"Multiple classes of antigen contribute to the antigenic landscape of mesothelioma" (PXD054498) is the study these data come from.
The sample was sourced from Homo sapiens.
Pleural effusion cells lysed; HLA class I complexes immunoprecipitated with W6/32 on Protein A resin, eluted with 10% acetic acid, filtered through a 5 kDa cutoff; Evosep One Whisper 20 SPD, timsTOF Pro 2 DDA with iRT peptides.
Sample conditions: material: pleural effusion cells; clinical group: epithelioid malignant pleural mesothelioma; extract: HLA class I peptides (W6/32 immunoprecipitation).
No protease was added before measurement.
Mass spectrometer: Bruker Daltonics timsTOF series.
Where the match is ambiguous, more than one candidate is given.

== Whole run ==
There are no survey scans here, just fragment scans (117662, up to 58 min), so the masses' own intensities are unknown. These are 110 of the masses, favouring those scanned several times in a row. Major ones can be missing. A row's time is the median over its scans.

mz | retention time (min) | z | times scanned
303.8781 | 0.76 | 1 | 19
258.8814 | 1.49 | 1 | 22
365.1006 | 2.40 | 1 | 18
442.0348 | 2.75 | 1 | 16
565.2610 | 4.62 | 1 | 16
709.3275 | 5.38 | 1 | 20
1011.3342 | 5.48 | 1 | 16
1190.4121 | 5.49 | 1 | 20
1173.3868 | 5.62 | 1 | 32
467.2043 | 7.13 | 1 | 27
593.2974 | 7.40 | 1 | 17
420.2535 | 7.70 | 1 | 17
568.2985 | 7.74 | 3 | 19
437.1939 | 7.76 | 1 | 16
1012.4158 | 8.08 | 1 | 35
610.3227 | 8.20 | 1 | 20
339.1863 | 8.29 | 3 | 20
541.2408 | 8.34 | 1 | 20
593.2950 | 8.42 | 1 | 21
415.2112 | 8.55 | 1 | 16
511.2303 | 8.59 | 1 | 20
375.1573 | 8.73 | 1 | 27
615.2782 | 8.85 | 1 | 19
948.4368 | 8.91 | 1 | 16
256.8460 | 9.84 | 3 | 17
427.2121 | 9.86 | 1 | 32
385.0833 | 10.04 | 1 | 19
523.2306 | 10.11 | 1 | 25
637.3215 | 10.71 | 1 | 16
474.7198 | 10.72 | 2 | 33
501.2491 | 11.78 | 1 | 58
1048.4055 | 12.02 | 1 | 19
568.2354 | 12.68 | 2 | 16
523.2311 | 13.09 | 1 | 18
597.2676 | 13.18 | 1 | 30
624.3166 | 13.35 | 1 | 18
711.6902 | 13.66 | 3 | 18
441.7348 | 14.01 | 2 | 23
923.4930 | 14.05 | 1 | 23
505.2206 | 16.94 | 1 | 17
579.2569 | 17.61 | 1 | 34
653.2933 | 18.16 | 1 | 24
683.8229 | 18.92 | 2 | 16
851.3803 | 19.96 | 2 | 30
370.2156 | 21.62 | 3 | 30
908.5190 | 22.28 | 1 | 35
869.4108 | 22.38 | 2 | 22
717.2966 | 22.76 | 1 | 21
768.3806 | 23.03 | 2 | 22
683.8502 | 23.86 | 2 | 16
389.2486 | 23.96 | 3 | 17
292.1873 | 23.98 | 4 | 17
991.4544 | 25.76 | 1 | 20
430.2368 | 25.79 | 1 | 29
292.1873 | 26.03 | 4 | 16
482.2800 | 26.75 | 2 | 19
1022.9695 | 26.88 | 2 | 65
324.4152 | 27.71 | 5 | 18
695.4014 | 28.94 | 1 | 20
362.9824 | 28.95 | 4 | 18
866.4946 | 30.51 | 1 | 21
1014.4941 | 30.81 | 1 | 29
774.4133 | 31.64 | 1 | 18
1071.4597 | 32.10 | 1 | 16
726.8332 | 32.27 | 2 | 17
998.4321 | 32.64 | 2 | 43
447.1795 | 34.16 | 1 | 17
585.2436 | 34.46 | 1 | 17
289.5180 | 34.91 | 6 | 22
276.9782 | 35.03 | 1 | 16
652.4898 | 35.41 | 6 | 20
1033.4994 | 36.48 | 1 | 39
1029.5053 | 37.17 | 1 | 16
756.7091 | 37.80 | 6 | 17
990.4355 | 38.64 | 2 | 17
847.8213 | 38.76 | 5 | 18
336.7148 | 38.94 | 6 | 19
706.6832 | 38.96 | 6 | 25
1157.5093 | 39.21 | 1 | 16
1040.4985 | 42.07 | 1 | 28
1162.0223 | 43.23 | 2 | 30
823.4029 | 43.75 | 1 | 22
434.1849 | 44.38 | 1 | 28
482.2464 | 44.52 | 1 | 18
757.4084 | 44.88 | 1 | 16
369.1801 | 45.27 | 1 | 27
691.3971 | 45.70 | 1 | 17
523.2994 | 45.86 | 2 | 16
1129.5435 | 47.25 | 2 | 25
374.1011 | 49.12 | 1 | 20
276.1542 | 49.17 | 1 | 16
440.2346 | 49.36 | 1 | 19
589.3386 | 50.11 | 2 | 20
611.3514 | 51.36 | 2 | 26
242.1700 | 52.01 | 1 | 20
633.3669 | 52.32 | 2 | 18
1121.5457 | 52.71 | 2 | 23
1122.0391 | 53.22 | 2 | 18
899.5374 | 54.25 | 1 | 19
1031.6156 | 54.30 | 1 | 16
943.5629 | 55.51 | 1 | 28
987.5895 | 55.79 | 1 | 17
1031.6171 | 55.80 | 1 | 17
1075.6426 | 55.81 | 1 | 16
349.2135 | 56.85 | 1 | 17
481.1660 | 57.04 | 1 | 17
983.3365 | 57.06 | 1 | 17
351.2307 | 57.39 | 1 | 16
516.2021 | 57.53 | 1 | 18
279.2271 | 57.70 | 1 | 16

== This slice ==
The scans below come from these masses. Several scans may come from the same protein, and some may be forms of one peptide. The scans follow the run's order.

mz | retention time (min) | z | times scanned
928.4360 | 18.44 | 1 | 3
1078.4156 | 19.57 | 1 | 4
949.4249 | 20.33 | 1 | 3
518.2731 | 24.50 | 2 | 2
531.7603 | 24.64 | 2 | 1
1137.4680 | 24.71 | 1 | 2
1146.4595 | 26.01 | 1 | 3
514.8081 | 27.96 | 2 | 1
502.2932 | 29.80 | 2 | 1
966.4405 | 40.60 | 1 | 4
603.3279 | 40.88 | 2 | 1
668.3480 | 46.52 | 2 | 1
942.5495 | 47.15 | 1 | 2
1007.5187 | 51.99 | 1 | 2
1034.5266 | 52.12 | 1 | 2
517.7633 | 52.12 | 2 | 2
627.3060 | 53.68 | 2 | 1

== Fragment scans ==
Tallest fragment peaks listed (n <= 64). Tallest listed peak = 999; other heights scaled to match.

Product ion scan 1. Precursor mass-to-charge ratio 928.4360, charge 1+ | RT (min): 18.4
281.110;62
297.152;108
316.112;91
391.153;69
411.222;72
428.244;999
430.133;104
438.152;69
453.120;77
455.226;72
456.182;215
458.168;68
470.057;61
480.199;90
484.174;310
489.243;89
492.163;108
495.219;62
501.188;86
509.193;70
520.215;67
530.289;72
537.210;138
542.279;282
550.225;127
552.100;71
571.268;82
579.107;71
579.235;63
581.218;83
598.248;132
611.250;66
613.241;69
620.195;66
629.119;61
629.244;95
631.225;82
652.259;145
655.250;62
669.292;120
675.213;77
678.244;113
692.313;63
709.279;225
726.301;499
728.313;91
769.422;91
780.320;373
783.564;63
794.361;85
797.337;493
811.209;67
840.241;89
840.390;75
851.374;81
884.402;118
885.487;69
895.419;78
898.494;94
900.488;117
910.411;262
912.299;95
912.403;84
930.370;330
Assigned peaks: PAGA internal 297.152, b(3) 316.112, y(5) 428.244, b(5)-17 484.174, b(5) 501.188, y(6) 542.279, b(6)-17 581.218, b(6) 598.248, b(7)-17 652.259, b(7) 669.292, b(8)-17 709.279, b(8) 726.301, b(9)-17 780.320, b(9) 797.337, y(9)-17 840.390, parent-18 910.411
Best hit: AEDANPAGAL - near certain
From: Transcription elongation factor SPT6 (SUPT6H, Q7KZ85)

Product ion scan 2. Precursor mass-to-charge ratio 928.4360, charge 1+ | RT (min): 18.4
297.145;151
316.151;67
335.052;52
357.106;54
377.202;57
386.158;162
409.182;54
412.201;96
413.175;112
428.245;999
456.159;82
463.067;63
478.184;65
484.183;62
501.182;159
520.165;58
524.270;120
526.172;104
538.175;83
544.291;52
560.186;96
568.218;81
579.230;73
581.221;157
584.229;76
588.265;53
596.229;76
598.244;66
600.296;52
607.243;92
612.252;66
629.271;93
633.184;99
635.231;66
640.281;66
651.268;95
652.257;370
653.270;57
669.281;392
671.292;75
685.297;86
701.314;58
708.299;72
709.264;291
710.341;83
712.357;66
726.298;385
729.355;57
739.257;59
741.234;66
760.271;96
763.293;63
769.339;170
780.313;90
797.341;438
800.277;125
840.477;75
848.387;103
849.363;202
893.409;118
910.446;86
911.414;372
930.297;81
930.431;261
The same precursor as scan 1 and at about the same time. Recurring here: that scan's b(5), b(6), b(7), b(8), b(9) and y(5).
Assigned peaks: y(5) 428.245, b(5) 501.182, b(6)-17 581.221, b(6) 598.244, b(7)-18 651.268, b(7)-17 652.257, b(7)-17 13C 653.270, b(7) 669.281, b(8)-18 708.299, b(8)-17 709.264, y(8)-18 710.341, b(8) 726.298, a(9) 769.339, b(9)-17 780.313, b(9) 797.341, parent-17 911.414
Best hit: AEDANPAGAL - near certain
From: Transcription elongation factor SPT6 (SUPT6H, Q7KZ85)

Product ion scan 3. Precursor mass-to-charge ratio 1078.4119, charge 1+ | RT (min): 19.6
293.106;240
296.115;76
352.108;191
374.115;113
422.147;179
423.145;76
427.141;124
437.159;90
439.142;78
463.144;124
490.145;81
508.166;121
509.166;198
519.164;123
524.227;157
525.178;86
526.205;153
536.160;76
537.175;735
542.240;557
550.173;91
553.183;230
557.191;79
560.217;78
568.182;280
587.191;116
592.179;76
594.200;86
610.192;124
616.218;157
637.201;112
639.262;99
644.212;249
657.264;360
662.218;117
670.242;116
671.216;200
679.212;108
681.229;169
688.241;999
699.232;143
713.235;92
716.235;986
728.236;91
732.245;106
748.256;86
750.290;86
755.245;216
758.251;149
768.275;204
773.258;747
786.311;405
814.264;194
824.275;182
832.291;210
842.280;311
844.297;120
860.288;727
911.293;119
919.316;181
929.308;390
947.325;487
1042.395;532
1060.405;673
Assigned peaks: b(2) 293.106, EED internal 374.115, b(3) 422.147, b(3) 13C 423.145, b(4)-18 519.164, b(4) 537.175, y(5) 542.240, b(5) 594.200, y(6)-18 639.262, y(6) 657.264, b(7)-18 732.245, b(7) 750.290, y(7)-18 768.275, y(7) 786.311, parent-18 1060.405
Best hit: YEEDGGVYF - very likely
From: Zinc finger SWIM domain-containing protein 8 (ZSWIM8, A7E2V4)

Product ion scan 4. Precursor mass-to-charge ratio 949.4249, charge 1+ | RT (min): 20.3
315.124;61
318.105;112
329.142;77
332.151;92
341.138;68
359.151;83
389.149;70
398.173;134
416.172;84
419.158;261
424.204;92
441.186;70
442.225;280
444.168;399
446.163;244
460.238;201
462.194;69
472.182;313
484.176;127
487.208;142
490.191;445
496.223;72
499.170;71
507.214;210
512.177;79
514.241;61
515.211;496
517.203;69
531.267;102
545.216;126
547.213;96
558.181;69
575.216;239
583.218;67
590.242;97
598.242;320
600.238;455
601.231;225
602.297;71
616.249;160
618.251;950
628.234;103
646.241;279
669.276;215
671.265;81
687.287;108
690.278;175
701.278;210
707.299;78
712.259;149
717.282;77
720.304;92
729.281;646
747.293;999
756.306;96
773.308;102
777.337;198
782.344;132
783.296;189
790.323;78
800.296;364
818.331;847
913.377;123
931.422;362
Assigned peaks: DAQ internal 315.124, AMD internal 318.105, AQE internal 329.142, AMDA internal 389.149, b(4) 419.158, y(4)-18 442.225, DAQE internal 444.168, MDAQ internal 446.163, y(4) 460.238, a(5) 462.194, b(5)-18 472.182, b(5) 490.191, y(5)-17 514.241, y(5) 531.267, b(6)-18 600.238, b(6)-17 601.231, b(6) 618.251, b(7)-18 729.281, b(7) 747.293, y(7) 777.337, b(8) 818.331, parent-18 931.422
Best hit: TAMDAQEAL - near certain
From: Arginine/serine-rich coiled-coil protein 2 (RSRC2, Q7L4I2)

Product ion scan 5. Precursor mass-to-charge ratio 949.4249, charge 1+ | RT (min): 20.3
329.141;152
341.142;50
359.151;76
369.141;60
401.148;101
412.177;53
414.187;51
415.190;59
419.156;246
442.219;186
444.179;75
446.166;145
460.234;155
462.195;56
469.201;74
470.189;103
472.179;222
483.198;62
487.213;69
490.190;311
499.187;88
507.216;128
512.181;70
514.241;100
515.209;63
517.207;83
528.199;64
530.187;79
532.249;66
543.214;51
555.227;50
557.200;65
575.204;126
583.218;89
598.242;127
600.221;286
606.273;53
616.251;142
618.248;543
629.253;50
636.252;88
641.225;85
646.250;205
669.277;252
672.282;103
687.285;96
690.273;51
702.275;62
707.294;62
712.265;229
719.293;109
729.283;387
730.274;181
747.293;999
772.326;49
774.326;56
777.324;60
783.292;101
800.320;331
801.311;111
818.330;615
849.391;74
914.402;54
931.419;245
Same precursor as scan 4 and at about the same time. Shared peaks include that scan's b(4), b(5), b(6), b(7), b(8), y(4) and y(7).
Assigned peaks: AQE internal 329.141, b(4)-18 401.148, b(4) 419.156, y(4)-18 442.219, MDAQ internal 446.166, y(4) 460.234, a(5) 462.195, b(5)-18 472.179, b(5) 490.190, y(5)-17 514.241, b(6) 618.248, a(7) 719.293, b(7)-18 729.283, b(7)-17 730.274, b(7) 747.293, y(7) 777.324, b(8)-18 800.320, b(8)-17 801.311, b(8) 818.330, parent-18 931.419
Best hit: TAMDAQEAL - near certain
From: Arginine/serine-rich coiled-coil protein 2 (RSRC2, Q7L4I2)

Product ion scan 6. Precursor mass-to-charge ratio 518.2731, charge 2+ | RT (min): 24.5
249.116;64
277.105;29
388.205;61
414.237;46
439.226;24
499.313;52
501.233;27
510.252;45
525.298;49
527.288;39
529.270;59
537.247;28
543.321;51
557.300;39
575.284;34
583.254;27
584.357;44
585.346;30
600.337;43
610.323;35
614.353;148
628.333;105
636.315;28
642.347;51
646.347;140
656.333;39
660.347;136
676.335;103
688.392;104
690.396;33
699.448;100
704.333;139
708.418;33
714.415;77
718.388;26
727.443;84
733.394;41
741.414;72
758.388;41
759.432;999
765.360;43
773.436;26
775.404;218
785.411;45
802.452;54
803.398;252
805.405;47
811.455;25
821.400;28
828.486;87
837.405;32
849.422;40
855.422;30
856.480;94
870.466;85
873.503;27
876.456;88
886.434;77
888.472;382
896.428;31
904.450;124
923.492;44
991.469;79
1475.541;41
Assigned peaks: b(5) 575.284, y(5)-17 600.337, a(6) 676.335, y(6) 688.392, b(6) 704.333, y(7)-18 741.414, y(7) 759.432, a(7) 775.404, b(7) 803.398, y(8)-18 870.466, a(8) 876.456, b(8)-18 886.434, y(8) 888.472, b(8) 904.450
Best hit: FEAAREVTL - near certain
From: Huntingtin (HTT, P42858)

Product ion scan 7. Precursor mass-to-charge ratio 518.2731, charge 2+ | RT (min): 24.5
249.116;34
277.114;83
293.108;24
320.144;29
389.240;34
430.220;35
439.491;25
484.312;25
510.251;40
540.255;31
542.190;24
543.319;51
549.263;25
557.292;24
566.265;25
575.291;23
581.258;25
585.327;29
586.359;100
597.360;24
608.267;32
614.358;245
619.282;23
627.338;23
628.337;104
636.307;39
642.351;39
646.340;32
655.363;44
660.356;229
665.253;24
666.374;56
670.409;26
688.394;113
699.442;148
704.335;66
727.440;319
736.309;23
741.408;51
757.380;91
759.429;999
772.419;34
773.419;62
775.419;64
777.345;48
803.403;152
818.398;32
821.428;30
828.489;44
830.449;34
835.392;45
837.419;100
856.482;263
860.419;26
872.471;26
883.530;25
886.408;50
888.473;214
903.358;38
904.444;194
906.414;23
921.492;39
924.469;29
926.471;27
The same precursor as scan 6 and at about the same time. Recurring here: that scan's b(5), b(6), b(7), b(8), y(6), y(7) and y(8).
Assigned peaks: b(2) 277.114, b(5) 575.291, y(6) 688.394, b(6) 704.335, y(7)-18 741.408, y(7) 759.429, b(7) 803.403, y(8) 888.473, b(8) 904.444
Best hit: FEAAREVTL - near certain
From: Huntingtin (HTT, P42858)

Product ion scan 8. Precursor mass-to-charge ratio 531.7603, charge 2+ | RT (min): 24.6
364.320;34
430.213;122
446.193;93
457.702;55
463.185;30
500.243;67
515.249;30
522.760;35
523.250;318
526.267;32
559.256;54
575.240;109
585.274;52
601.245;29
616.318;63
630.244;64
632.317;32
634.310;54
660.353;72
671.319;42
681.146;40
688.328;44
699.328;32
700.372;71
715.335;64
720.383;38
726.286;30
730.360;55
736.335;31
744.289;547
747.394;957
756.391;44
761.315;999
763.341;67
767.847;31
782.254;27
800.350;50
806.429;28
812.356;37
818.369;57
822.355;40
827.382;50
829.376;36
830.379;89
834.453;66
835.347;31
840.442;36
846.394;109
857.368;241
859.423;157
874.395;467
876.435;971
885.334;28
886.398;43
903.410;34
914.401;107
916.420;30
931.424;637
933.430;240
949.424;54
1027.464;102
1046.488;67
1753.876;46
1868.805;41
Assigned peaks: y(8)-17^2 430.213, SRSD internal 446.193, b(8)-17^2 457.702, parent-18^2 522.760, parent-17^2 523.250, b(4) 559.256, y(6) 660.353, y(7)-17 730.360, b(6)-17 744.289, y(7) 747.394, b(6) 761.315, a(7) 846.394, b(7)-17 857.368, y(8)-17 859.423, b(7) 874.395, y(8) 876.435, b(8)-17 914.401, b(8) 931.424
Best hit: WESRSDIGL - near certain
From: ER degradation-enhancing alpha-mannosidase-like protein 2 (EDEM2, Q9BV94)

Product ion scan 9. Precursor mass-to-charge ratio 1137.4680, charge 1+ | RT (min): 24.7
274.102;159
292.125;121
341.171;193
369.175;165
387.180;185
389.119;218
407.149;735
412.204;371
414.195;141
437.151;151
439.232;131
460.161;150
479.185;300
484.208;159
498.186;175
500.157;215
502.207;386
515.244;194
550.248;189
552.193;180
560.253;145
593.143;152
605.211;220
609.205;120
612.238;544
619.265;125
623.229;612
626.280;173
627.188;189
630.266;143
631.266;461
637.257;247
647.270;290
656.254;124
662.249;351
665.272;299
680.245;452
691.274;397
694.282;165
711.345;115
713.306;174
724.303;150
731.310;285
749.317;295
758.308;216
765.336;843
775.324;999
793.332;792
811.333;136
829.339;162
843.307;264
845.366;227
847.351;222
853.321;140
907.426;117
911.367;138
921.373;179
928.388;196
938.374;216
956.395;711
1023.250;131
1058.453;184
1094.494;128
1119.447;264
Assigned peaks: SEG internal 274.102, b(2) 292.125, SEGL internal 387.180, b(3) 407.149, QDSE internal 460.161, y(4) 515.244, b(5)-18 605.211, b(5) 623.229, y(5)-18 626.280, b(6)-18 662.249, b(6) 680.245, y(6)-18 713.306, y(6) 731.310, a(7) 765.336, b(7)-18 775.324, b(7) 793.332, a(8) 928.388, b(8)-18 938.374, b(8) 956.395, parent-18 1119.447
Best hit: YQDSEGLYY - near certain
From: Trinucleotide repeat-containing gene 18 protein (TNRC18, O15417)

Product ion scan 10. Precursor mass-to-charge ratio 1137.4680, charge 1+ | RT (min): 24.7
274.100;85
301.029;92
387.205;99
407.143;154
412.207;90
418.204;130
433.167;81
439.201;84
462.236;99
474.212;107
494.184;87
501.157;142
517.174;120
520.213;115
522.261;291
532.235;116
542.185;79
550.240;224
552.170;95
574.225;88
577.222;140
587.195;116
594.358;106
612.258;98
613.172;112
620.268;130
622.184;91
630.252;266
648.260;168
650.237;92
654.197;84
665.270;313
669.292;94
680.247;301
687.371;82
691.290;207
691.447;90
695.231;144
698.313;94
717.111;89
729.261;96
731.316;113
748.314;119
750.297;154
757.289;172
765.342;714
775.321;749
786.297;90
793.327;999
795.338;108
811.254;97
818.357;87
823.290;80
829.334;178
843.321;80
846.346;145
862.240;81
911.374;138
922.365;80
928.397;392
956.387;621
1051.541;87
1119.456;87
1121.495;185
The same precursor as scan 9 and at about the same time. Recurring here: scan 9's b(3), b(6), b(7), b(8) and y(6).
Assigned peaks: SEG internal 274.100, b(3) 407.143, b(4) 494.184, b(6) 680.247, y(6) 731.316, a(7) 765.342, b(7)-18 775.321, b(7) 793.327, y(7) 846.346, a(8) 928.397, b(8) 956.387, parent-18 1119.456
Best hit: YQDSEGLYY - near certain
From: Trinucleotide repeat-containing gene 18 protein (TNRC18, O15417)

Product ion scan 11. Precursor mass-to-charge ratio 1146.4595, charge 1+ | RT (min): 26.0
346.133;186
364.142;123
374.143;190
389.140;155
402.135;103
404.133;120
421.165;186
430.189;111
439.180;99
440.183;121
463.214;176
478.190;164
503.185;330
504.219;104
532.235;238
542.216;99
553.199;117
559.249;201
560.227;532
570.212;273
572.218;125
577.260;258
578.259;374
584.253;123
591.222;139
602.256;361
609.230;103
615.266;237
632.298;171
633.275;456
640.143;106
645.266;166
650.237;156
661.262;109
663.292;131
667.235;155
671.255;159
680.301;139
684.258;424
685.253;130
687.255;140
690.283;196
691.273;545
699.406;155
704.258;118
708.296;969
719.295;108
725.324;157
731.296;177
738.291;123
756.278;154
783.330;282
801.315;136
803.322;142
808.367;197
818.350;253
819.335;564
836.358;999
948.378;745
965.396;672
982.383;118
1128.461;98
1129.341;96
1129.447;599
Assigned peaks: b(3) 364.142, NMQ internal 374.143, MQE internal 389.140, y(3)-18 421.165, SEVN internal 430.189, y(3) 439.180, b(4) 463.214, NMQE internal 503.185, y(4)-17 553.199, b(5)-18 559.249, b(5)-17 560.227, y(4) 570.212, b(5) 577.260, y(5)-17 667.235, a(6) 680.301, y(5) 684.258, y(5) 13C 685.253, b(6)-18 690.283, b(6)-17 691.273, b(6) 708.296, y(6) 783.330, a(7) 808.367, b(7)-18 818.350, b(7)-17 819.335, b(7) 836.358, b(8)-17 948.378, b(8) 965.396, y(8)-17 982.383, parent-18 1128.461, parent-17 1129.447
Best hit: FSEVNMQEY - near certain
From: Nuclear body protein SP140-like protein (SP140L, Q9H930)

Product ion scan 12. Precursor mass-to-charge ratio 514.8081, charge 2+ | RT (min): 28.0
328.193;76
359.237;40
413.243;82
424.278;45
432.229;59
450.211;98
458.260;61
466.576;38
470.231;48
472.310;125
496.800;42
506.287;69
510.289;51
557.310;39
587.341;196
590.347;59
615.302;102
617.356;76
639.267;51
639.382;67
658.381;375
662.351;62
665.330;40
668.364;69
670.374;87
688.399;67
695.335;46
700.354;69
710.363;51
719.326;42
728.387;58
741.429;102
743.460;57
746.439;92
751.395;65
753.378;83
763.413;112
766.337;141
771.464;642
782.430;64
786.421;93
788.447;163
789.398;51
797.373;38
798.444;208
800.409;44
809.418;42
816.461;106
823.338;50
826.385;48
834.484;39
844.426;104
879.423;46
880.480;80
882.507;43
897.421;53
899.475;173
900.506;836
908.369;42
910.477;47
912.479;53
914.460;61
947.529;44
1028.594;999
Assigned peaks: y(3) 359.237, y(4) 472.310, parent-17^2 506.287, y(5) 587.341, y(6) 658.381, b(6) 670.374, b(7) 741.429, y(7) 771.464, b(8)-17 880.480, y(8)-18 882.507, y(8) 900.506, parent 1028.594
Best hit: KELADLARL - near certain
From: Trinucleotide repeat-containing gene 18 protein (TNRC18, O15417)

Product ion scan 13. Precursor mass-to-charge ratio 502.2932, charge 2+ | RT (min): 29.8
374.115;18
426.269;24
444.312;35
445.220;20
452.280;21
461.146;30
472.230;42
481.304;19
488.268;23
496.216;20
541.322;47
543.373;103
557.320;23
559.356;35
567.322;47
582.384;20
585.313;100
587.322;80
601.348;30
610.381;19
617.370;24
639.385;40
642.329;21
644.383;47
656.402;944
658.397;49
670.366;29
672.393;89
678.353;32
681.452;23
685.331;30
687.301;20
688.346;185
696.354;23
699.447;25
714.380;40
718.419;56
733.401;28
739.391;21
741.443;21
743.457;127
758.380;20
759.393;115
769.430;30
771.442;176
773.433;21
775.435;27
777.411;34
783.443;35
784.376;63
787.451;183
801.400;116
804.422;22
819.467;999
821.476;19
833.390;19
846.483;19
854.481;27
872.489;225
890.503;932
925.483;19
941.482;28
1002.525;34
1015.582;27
Assigned peaks: y(5) 559.356, b(5) 601.348, y(6)-17 639.385, a(6) 644.383, y(6) 656.402, b(6) 672.393, a(7) 743.457, b(7) 771.442, y(7) 819.467, b(8)-18 854.481, b(8) 872.489, y(8) 890.503
Best hit: IAYPRAVTL - near certain
From: Sodium- and chloride-dependent creatine transporter 1 (SLC6A8, P48029)
Probably co-isolated: SEDEVKLAL/2 at m/z 502.26, with y(4) 444.312, b(4) 461.146, y(7) 787.451, b(7) 801.400

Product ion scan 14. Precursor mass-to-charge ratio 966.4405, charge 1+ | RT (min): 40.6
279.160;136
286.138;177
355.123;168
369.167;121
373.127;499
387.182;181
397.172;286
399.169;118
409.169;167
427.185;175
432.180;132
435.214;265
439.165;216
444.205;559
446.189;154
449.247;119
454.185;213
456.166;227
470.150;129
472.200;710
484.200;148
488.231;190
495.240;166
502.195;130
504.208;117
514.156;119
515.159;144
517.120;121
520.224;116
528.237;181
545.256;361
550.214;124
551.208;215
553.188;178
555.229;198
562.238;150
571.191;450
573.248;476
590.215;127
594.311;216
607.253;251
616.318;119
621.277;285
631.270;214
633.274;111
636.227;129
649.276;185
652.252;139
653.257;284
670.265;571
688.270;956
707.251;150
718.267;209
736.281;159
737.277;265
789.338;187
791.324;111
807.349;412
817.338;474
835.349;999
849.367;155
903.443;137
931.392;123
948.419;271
Assigned peaks: y(2) 279.160, GEV internal 286.138, b(4)-18 355.123, b(4) 373.127, GEVT internal 387.182, a(5) 444.205, b(5)-18 454.185, b(5) 472.200, y(4) 495.240, a(6) 545.256, b(6)-18 555.229, b(6) 573.248, y(5) 594.311, b(7)-18 670.265, b(7) 688.270, a(8) 807.349, b(8)-18 817.338, b(8) 835.349, parent-18 948.419
Best hit: GEGEVTDFL - near certain
From: Transcription elongation factor SPT6 (SUPT6H, Q7KZ85)

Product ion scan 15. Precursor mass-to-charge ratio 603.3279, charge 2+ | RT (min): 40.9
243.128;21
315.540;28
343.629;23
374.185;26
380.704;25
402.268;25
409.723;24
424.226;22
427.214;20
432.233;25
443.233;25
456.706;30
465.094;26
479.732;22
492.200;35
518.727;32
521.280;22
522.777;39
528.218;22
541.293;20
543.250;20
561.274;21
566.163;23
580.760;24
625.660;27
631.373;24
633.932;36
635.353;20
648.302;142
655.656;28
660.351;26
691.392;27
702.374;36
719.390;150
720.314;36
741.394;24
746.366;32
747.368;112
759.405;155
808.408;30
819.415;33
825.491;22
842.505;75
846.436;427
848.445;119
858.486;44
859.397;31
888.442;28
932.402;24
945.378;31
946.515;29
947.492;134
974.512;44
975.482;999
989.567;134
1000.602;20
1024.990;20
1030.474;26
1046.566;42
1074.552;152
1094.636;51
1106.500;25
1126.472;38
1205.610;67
Assigned peaks: b(6)^2 374.185, FQR internal 432.233, b(8)-17^2 479.732, b(4) 492.200, EFQR internal 561.274, b(5) 648.302, b(6) 747.368, y(7)-17 825.491, y(7) 842.505, b(7) 846.436, a(8) 947.492, b(8) 975.482, y(8) 989.567, b(9) 1074.552
Best hit: SEFQRVVEVL - near certain
From: ER degradation-enhancing alpha-mannosidase-like protein 2 (EDEM2, Q9BV94)

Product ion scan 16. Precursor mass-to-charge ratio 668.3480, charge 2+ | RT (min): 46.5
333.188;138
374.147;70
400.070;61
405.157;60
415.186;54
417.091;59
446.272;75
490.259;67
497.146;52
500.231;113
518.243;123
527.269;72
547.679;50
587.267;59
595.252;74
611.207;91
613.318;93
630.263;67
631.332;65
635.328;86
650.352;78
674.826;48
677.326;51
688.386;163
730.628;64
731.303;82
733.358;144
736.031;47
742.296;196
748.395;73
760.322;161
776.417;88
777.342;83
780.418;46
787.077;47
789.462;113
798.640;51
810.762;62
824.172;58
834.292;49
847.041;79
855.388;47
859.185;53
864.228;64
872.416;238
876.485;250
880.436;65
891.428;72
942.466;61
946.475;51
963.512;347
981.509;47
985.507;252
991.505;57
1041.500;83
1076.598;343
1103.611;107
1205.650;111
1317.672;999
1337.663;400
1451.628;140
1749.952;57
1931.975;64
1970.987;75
Assigned peaks: y(2) 333.188, SSTE internal 405.157, y(3) 446.272, y(5) 688.386, b(7)-17 760.322, b(7) 777.342, y(6) 789.462, b(8)-18 872.416, y(7) 876.485, y(8)-17 946.475, y(8) 963.512, b(9)-18 985.507, y(9) 1076.598
Best hit: QMLSSTEILKW - near certain
From: Neurofibromin (NF1, P21359)

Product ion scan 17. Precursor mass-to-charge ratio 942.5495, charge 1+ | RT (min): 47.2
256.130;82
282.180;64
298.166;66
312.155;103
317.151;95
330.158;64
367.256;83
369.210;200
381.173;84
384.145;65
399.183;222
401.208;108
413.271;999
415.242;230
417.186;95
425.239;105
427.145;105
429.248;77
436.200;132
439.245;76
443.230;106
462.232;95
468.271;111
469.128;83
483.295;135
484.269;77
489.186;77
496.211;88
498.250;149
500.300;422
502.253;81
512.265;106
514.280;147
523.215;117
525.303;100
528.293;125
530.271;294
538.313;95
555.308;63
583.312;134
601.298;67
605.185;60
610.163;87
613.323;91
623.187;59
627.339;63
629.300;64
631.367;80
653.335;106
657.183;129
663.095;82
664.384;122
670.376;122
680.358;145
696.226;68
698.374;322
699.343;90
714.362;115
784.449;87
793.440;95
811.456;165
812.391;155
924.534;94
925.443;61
Assigned peaks: SPA internal 256.130, PAL internal 282.180, b(3) 330.158, ISPA internal 369.210, y(4) 413.271, b(4)-18 425.239, b(4) 443.230, y(5) 500.300, b(5)-18 512.265, b(5) 530.271, b(6) 627.339, a(7) 670.376, b(7)-18 680.358, b(7) 698.374, b(8)-18 793.440, b(8) 811.456, parent-18 924.534
Best hit: LESISPALL - near certain
From: Pumilio homolog 3 (PUM3, Q15397)

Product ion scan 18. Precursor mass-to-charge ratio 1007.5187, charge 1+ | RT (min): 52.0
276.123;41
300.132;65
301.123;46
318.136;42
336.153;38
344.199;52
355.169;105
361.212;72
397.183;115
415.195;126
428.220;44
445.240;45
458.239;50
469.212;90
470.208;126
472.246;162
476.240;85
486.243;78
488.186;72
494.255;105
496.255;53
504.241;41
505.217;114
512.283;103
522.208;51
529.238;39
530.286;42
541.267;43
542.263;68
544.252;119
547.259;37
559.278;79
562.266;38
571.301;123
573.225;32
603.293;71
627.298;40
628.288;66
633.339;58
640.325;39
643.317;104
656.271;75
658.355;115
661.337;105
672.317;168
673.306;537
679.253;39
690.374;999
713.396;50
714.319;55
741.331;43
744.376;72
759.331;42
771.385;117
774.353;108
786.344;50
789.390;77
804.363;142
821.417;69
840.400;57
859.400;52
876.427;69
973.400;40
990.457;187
Assigned peaks: PVF internal 344.199, b(4)-18 397.183, b(4) 415.195, PVFQ internal 472.246, y(4)-18 476.240, y(4) 494.255, b(5)-18 496.255, PVFQS internal 559.278, a(6) 633.339, b(6)-18 643.317, b(6) 661.337, y(6) 690.374, b(7)-18 771.385, b(7) 789.390, y(7) 821.417, b(8)-17 859.400, b(8) 876.427
Best hit: VSMPVFQSL - near certain
From: ER degradation-enhancing alpha-mannosidase-like protein 2 (EDEM2, Q9BV94)
Probably co-isolated: SFTPAWNW/1 at m/z 1008.45, with b(3) 336.153, b(5) 504.241, y(3) 505.217, y(5) 673.306, y(6) 774.353, b(7) 804.363

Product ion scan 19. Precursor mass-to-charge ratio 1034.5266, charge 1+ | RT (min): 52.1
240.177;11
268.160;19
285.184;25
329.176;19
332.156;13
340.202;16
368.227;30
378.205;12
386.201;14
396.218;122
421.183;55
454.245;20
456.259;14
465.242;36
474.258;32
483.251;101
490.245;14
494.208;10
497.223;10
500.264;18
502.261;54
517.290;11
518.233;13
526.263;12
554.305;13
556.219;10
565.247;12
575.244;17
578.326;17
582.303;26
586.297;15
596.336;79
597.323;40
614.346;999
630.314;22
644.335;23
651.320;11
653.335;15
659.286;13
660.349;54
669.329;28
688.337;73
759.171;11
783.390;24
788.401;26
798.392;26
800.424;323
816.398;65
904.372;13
Assigned peaks: PGL internal 268.160, y(3)-18 329.176, GLQS internal 386.201, PGLQ internal 396.218, b(3) 421.183, WPGL internal 454.245, PGLQS internal 483.251, a(4) 490.245, y(5)-17 500.264, y(5) 517.290, b(4) 518.233, b(5) 575.244, y(6)-18 596.336, y(6)-17 597.323, y(6) 614.346, a(6) 660.349, b(6) 688.337, y(7)-17 783.390, a(7) 788.401, b(7)-18 798.392, y(7) 800.424, b(7) 816.398
Best hit: AYWPGLQSL - near certain
From: ER degradation-enhancing alpha-mannosidase-like protein 2 (EDEM2, Q9BV94)

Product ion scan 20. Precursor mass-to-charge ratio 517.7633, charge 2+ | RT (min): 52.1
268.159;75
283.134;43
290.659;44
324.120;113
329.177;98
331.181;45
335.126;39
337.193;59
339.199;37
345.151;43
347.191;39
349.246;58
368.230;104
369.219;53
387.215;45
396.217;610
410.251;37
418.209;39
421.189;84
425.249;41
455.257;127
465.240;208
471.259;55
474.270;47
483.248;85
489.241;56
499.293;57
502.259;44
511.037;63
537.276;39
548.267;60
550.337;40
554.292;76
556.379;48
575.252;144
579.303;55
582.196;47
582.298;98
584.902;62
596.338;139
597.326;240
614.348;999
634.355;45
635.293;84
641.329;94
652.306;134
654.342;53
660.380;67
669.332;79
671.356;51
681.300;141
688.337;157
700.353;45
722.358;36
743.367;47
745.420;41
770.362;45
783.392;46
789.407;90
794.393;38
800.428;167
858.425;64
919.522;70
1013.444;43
Same neutral mass as scan 19, at another charge and at about the same time. Recurring here: that scan's b(3), b(5), b(6), y(6) and y(7).
Assigned peaks: y(3)-18 329.177, y(3) 347.191, PGLQ internal 396.217, b(3) 421.189, PGLQS internal 483.248, y(5)-18 499.293, b(5) 575.252, y(6)-18 596.338, y(6)-17 597.326, y(6) 614.348, b(6) 688.337, y(7)-17 783.392, y(7) 800.428
Best hit: AYWPGLQSL - near certain
From: ER degradation-enhancing alpha-mannosidase-like protein 2 (EDEM2, Q9BV94)

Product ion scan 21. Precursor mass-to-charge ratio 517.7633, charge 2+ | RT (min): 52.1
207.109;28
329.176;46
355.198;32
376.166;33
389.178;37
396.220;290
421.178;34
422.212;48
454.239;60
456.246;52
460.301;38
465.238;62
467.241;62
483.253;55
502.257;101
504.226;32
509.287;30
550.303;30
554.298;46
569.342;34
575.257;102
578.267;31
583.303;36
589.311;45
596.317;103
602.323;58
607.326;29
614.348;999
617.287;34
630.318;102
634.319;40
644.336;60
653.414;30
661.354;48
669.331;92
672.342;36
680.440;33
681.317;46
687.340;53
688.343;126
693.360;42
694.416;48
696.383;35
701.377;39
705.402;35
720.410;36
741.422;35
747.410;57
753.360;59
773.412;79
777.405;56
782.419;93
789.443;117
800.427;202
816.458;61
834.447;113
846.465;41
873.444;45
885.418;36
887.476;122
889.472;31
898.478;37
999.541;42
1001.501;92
The same precursor as scan 20 and at about the same time. The peaks in common include scan 20's b(5), b(6), y(6) and y(7).
Assigned peaks: a(2) 207.109, y(3)-18 329.176, PGLQ internal 396.220, WPGL internal 454.239, PGLQS internal 483.253, YWPG internal 504.226, b(5) 575.257, y(6) 614.348, b(6) 688.343, y(7)-18 782.419, y(7) 800.427, b(8)-18 885.418
Best hit: AYWPGLQSL - near certain
From: ER degradation-enhancing alpha-mannosidase-like protein 2 (EDEM2, Q9BV94)

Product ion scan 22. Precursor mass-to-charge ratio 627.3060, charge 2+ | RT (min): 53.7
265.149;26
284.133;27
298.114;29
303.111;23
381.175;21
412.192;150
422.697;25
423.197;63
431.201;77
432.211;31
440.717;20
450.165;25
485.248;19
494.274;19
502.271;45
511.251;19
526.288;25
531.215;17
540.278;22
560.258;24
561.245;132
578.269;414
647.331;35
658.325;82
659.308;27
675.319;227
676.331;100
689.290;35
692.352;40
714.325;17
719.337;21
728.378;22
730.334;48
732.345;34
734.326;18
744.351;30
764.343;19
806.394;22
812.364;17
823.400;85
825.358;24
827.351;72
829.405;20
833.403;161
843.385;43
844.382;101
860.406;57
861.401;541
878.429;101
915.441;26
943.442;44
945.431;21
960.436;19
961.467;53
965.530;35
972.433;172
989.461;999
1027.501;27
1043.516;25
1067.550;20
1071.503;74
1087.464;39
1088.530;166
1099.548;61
Assigned peaks: y(2) 265.149, PW internal 284.133, MGN internal 303.111, PWQ internal 412.192, b(7)-17^2 422.697, b(4) 431.201, b(4) 13C 432.211, b(5)-18 560.258, b(5)-17 561.245, b(5) 578.269, a(6) 647.331, y(5)-17 659.308, b(6) 675.319, y(5) 676.331, y(6)-17 806.394, y(6) 823.400, a(7) 833.403, b(7)-18 843.385, b(7)-17 844.382, b(7) 861.401, a(8) 961.467, b(8)-17 972.433, b(8) 989.461, b(9)-17 1071.503, b(9) 1088.530
Best hit: KMGNFPWQVF - near certain
From: Complement C1r subcomponent (C1R, P00736)

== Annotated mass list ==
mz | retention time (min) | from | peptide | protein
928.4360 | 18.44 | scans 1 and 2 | AEDANPAGAL | SUPT6H
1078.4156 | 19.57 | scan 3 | YEEDGGVYF | ZSWIM8
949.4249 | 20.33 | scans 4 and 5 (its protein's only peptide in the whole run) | TAMDAQEAL | RSRC2 (rests on one peptide)
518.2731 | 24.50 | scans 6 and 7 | FEAAREVTL | HTT
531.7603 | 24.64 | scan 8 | WESRSDIGL | EDEM2
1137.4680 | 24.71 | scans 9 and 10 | YQDSEGLYY | TNRC18
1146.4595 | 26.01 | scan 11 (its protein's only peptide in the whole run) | FSEVNMQEY | SP140L (rests on one peptide)
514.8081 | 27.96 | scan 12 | KELADLARL | TNRC18
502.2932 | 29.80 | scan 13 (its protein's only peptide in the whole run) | IAYPRAVTL | SLC6A8 (rests on one peptide)
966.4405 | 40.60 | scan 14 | GEGEVTDFL | SUPT6H
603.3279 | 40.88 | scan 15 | SEFQRVVEVL | EDEM2
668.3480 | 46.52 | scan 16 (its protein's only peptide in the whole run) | QMLSSTEILKW | NF1 (rests on one peptide)
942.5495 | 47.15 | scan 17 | LESISPALL | PUM3
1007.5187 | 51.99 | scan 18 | VSMPVFQSL | EDEM2
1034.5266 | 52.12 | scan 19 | AYWPGLQSL | EDEM2
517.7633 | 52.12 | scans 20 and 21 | AYWPGLQSL | EDEM2
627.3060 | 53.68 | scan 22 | KMGNFPWQVF | C1R

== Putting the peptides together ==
- Scans 1, 2 and 14: 2 peptides of Transcription elongation factor SPT6 (SUPT6H, Q7KZ85). These scans cover residues 801-809 and 1080-1089 of its 1726 residues.
- Scans 8, 15, 18, 19, 20 and 21: 4 peptides of ER degradation-enhancing alpha-mannosidase-like protein 2 (EDEM2, Q9BV94). These scans cover residues 92-101, 226-234, 307-315 and 317-325 of its 578 residues.
- Scans 9, 10 and 12: 2 peptides of Trinucleotide repeat-containing gene 18 protein (TNRC18, O15417). These scans cover residues 755-763 and 2938-2946 of its 2968 residues.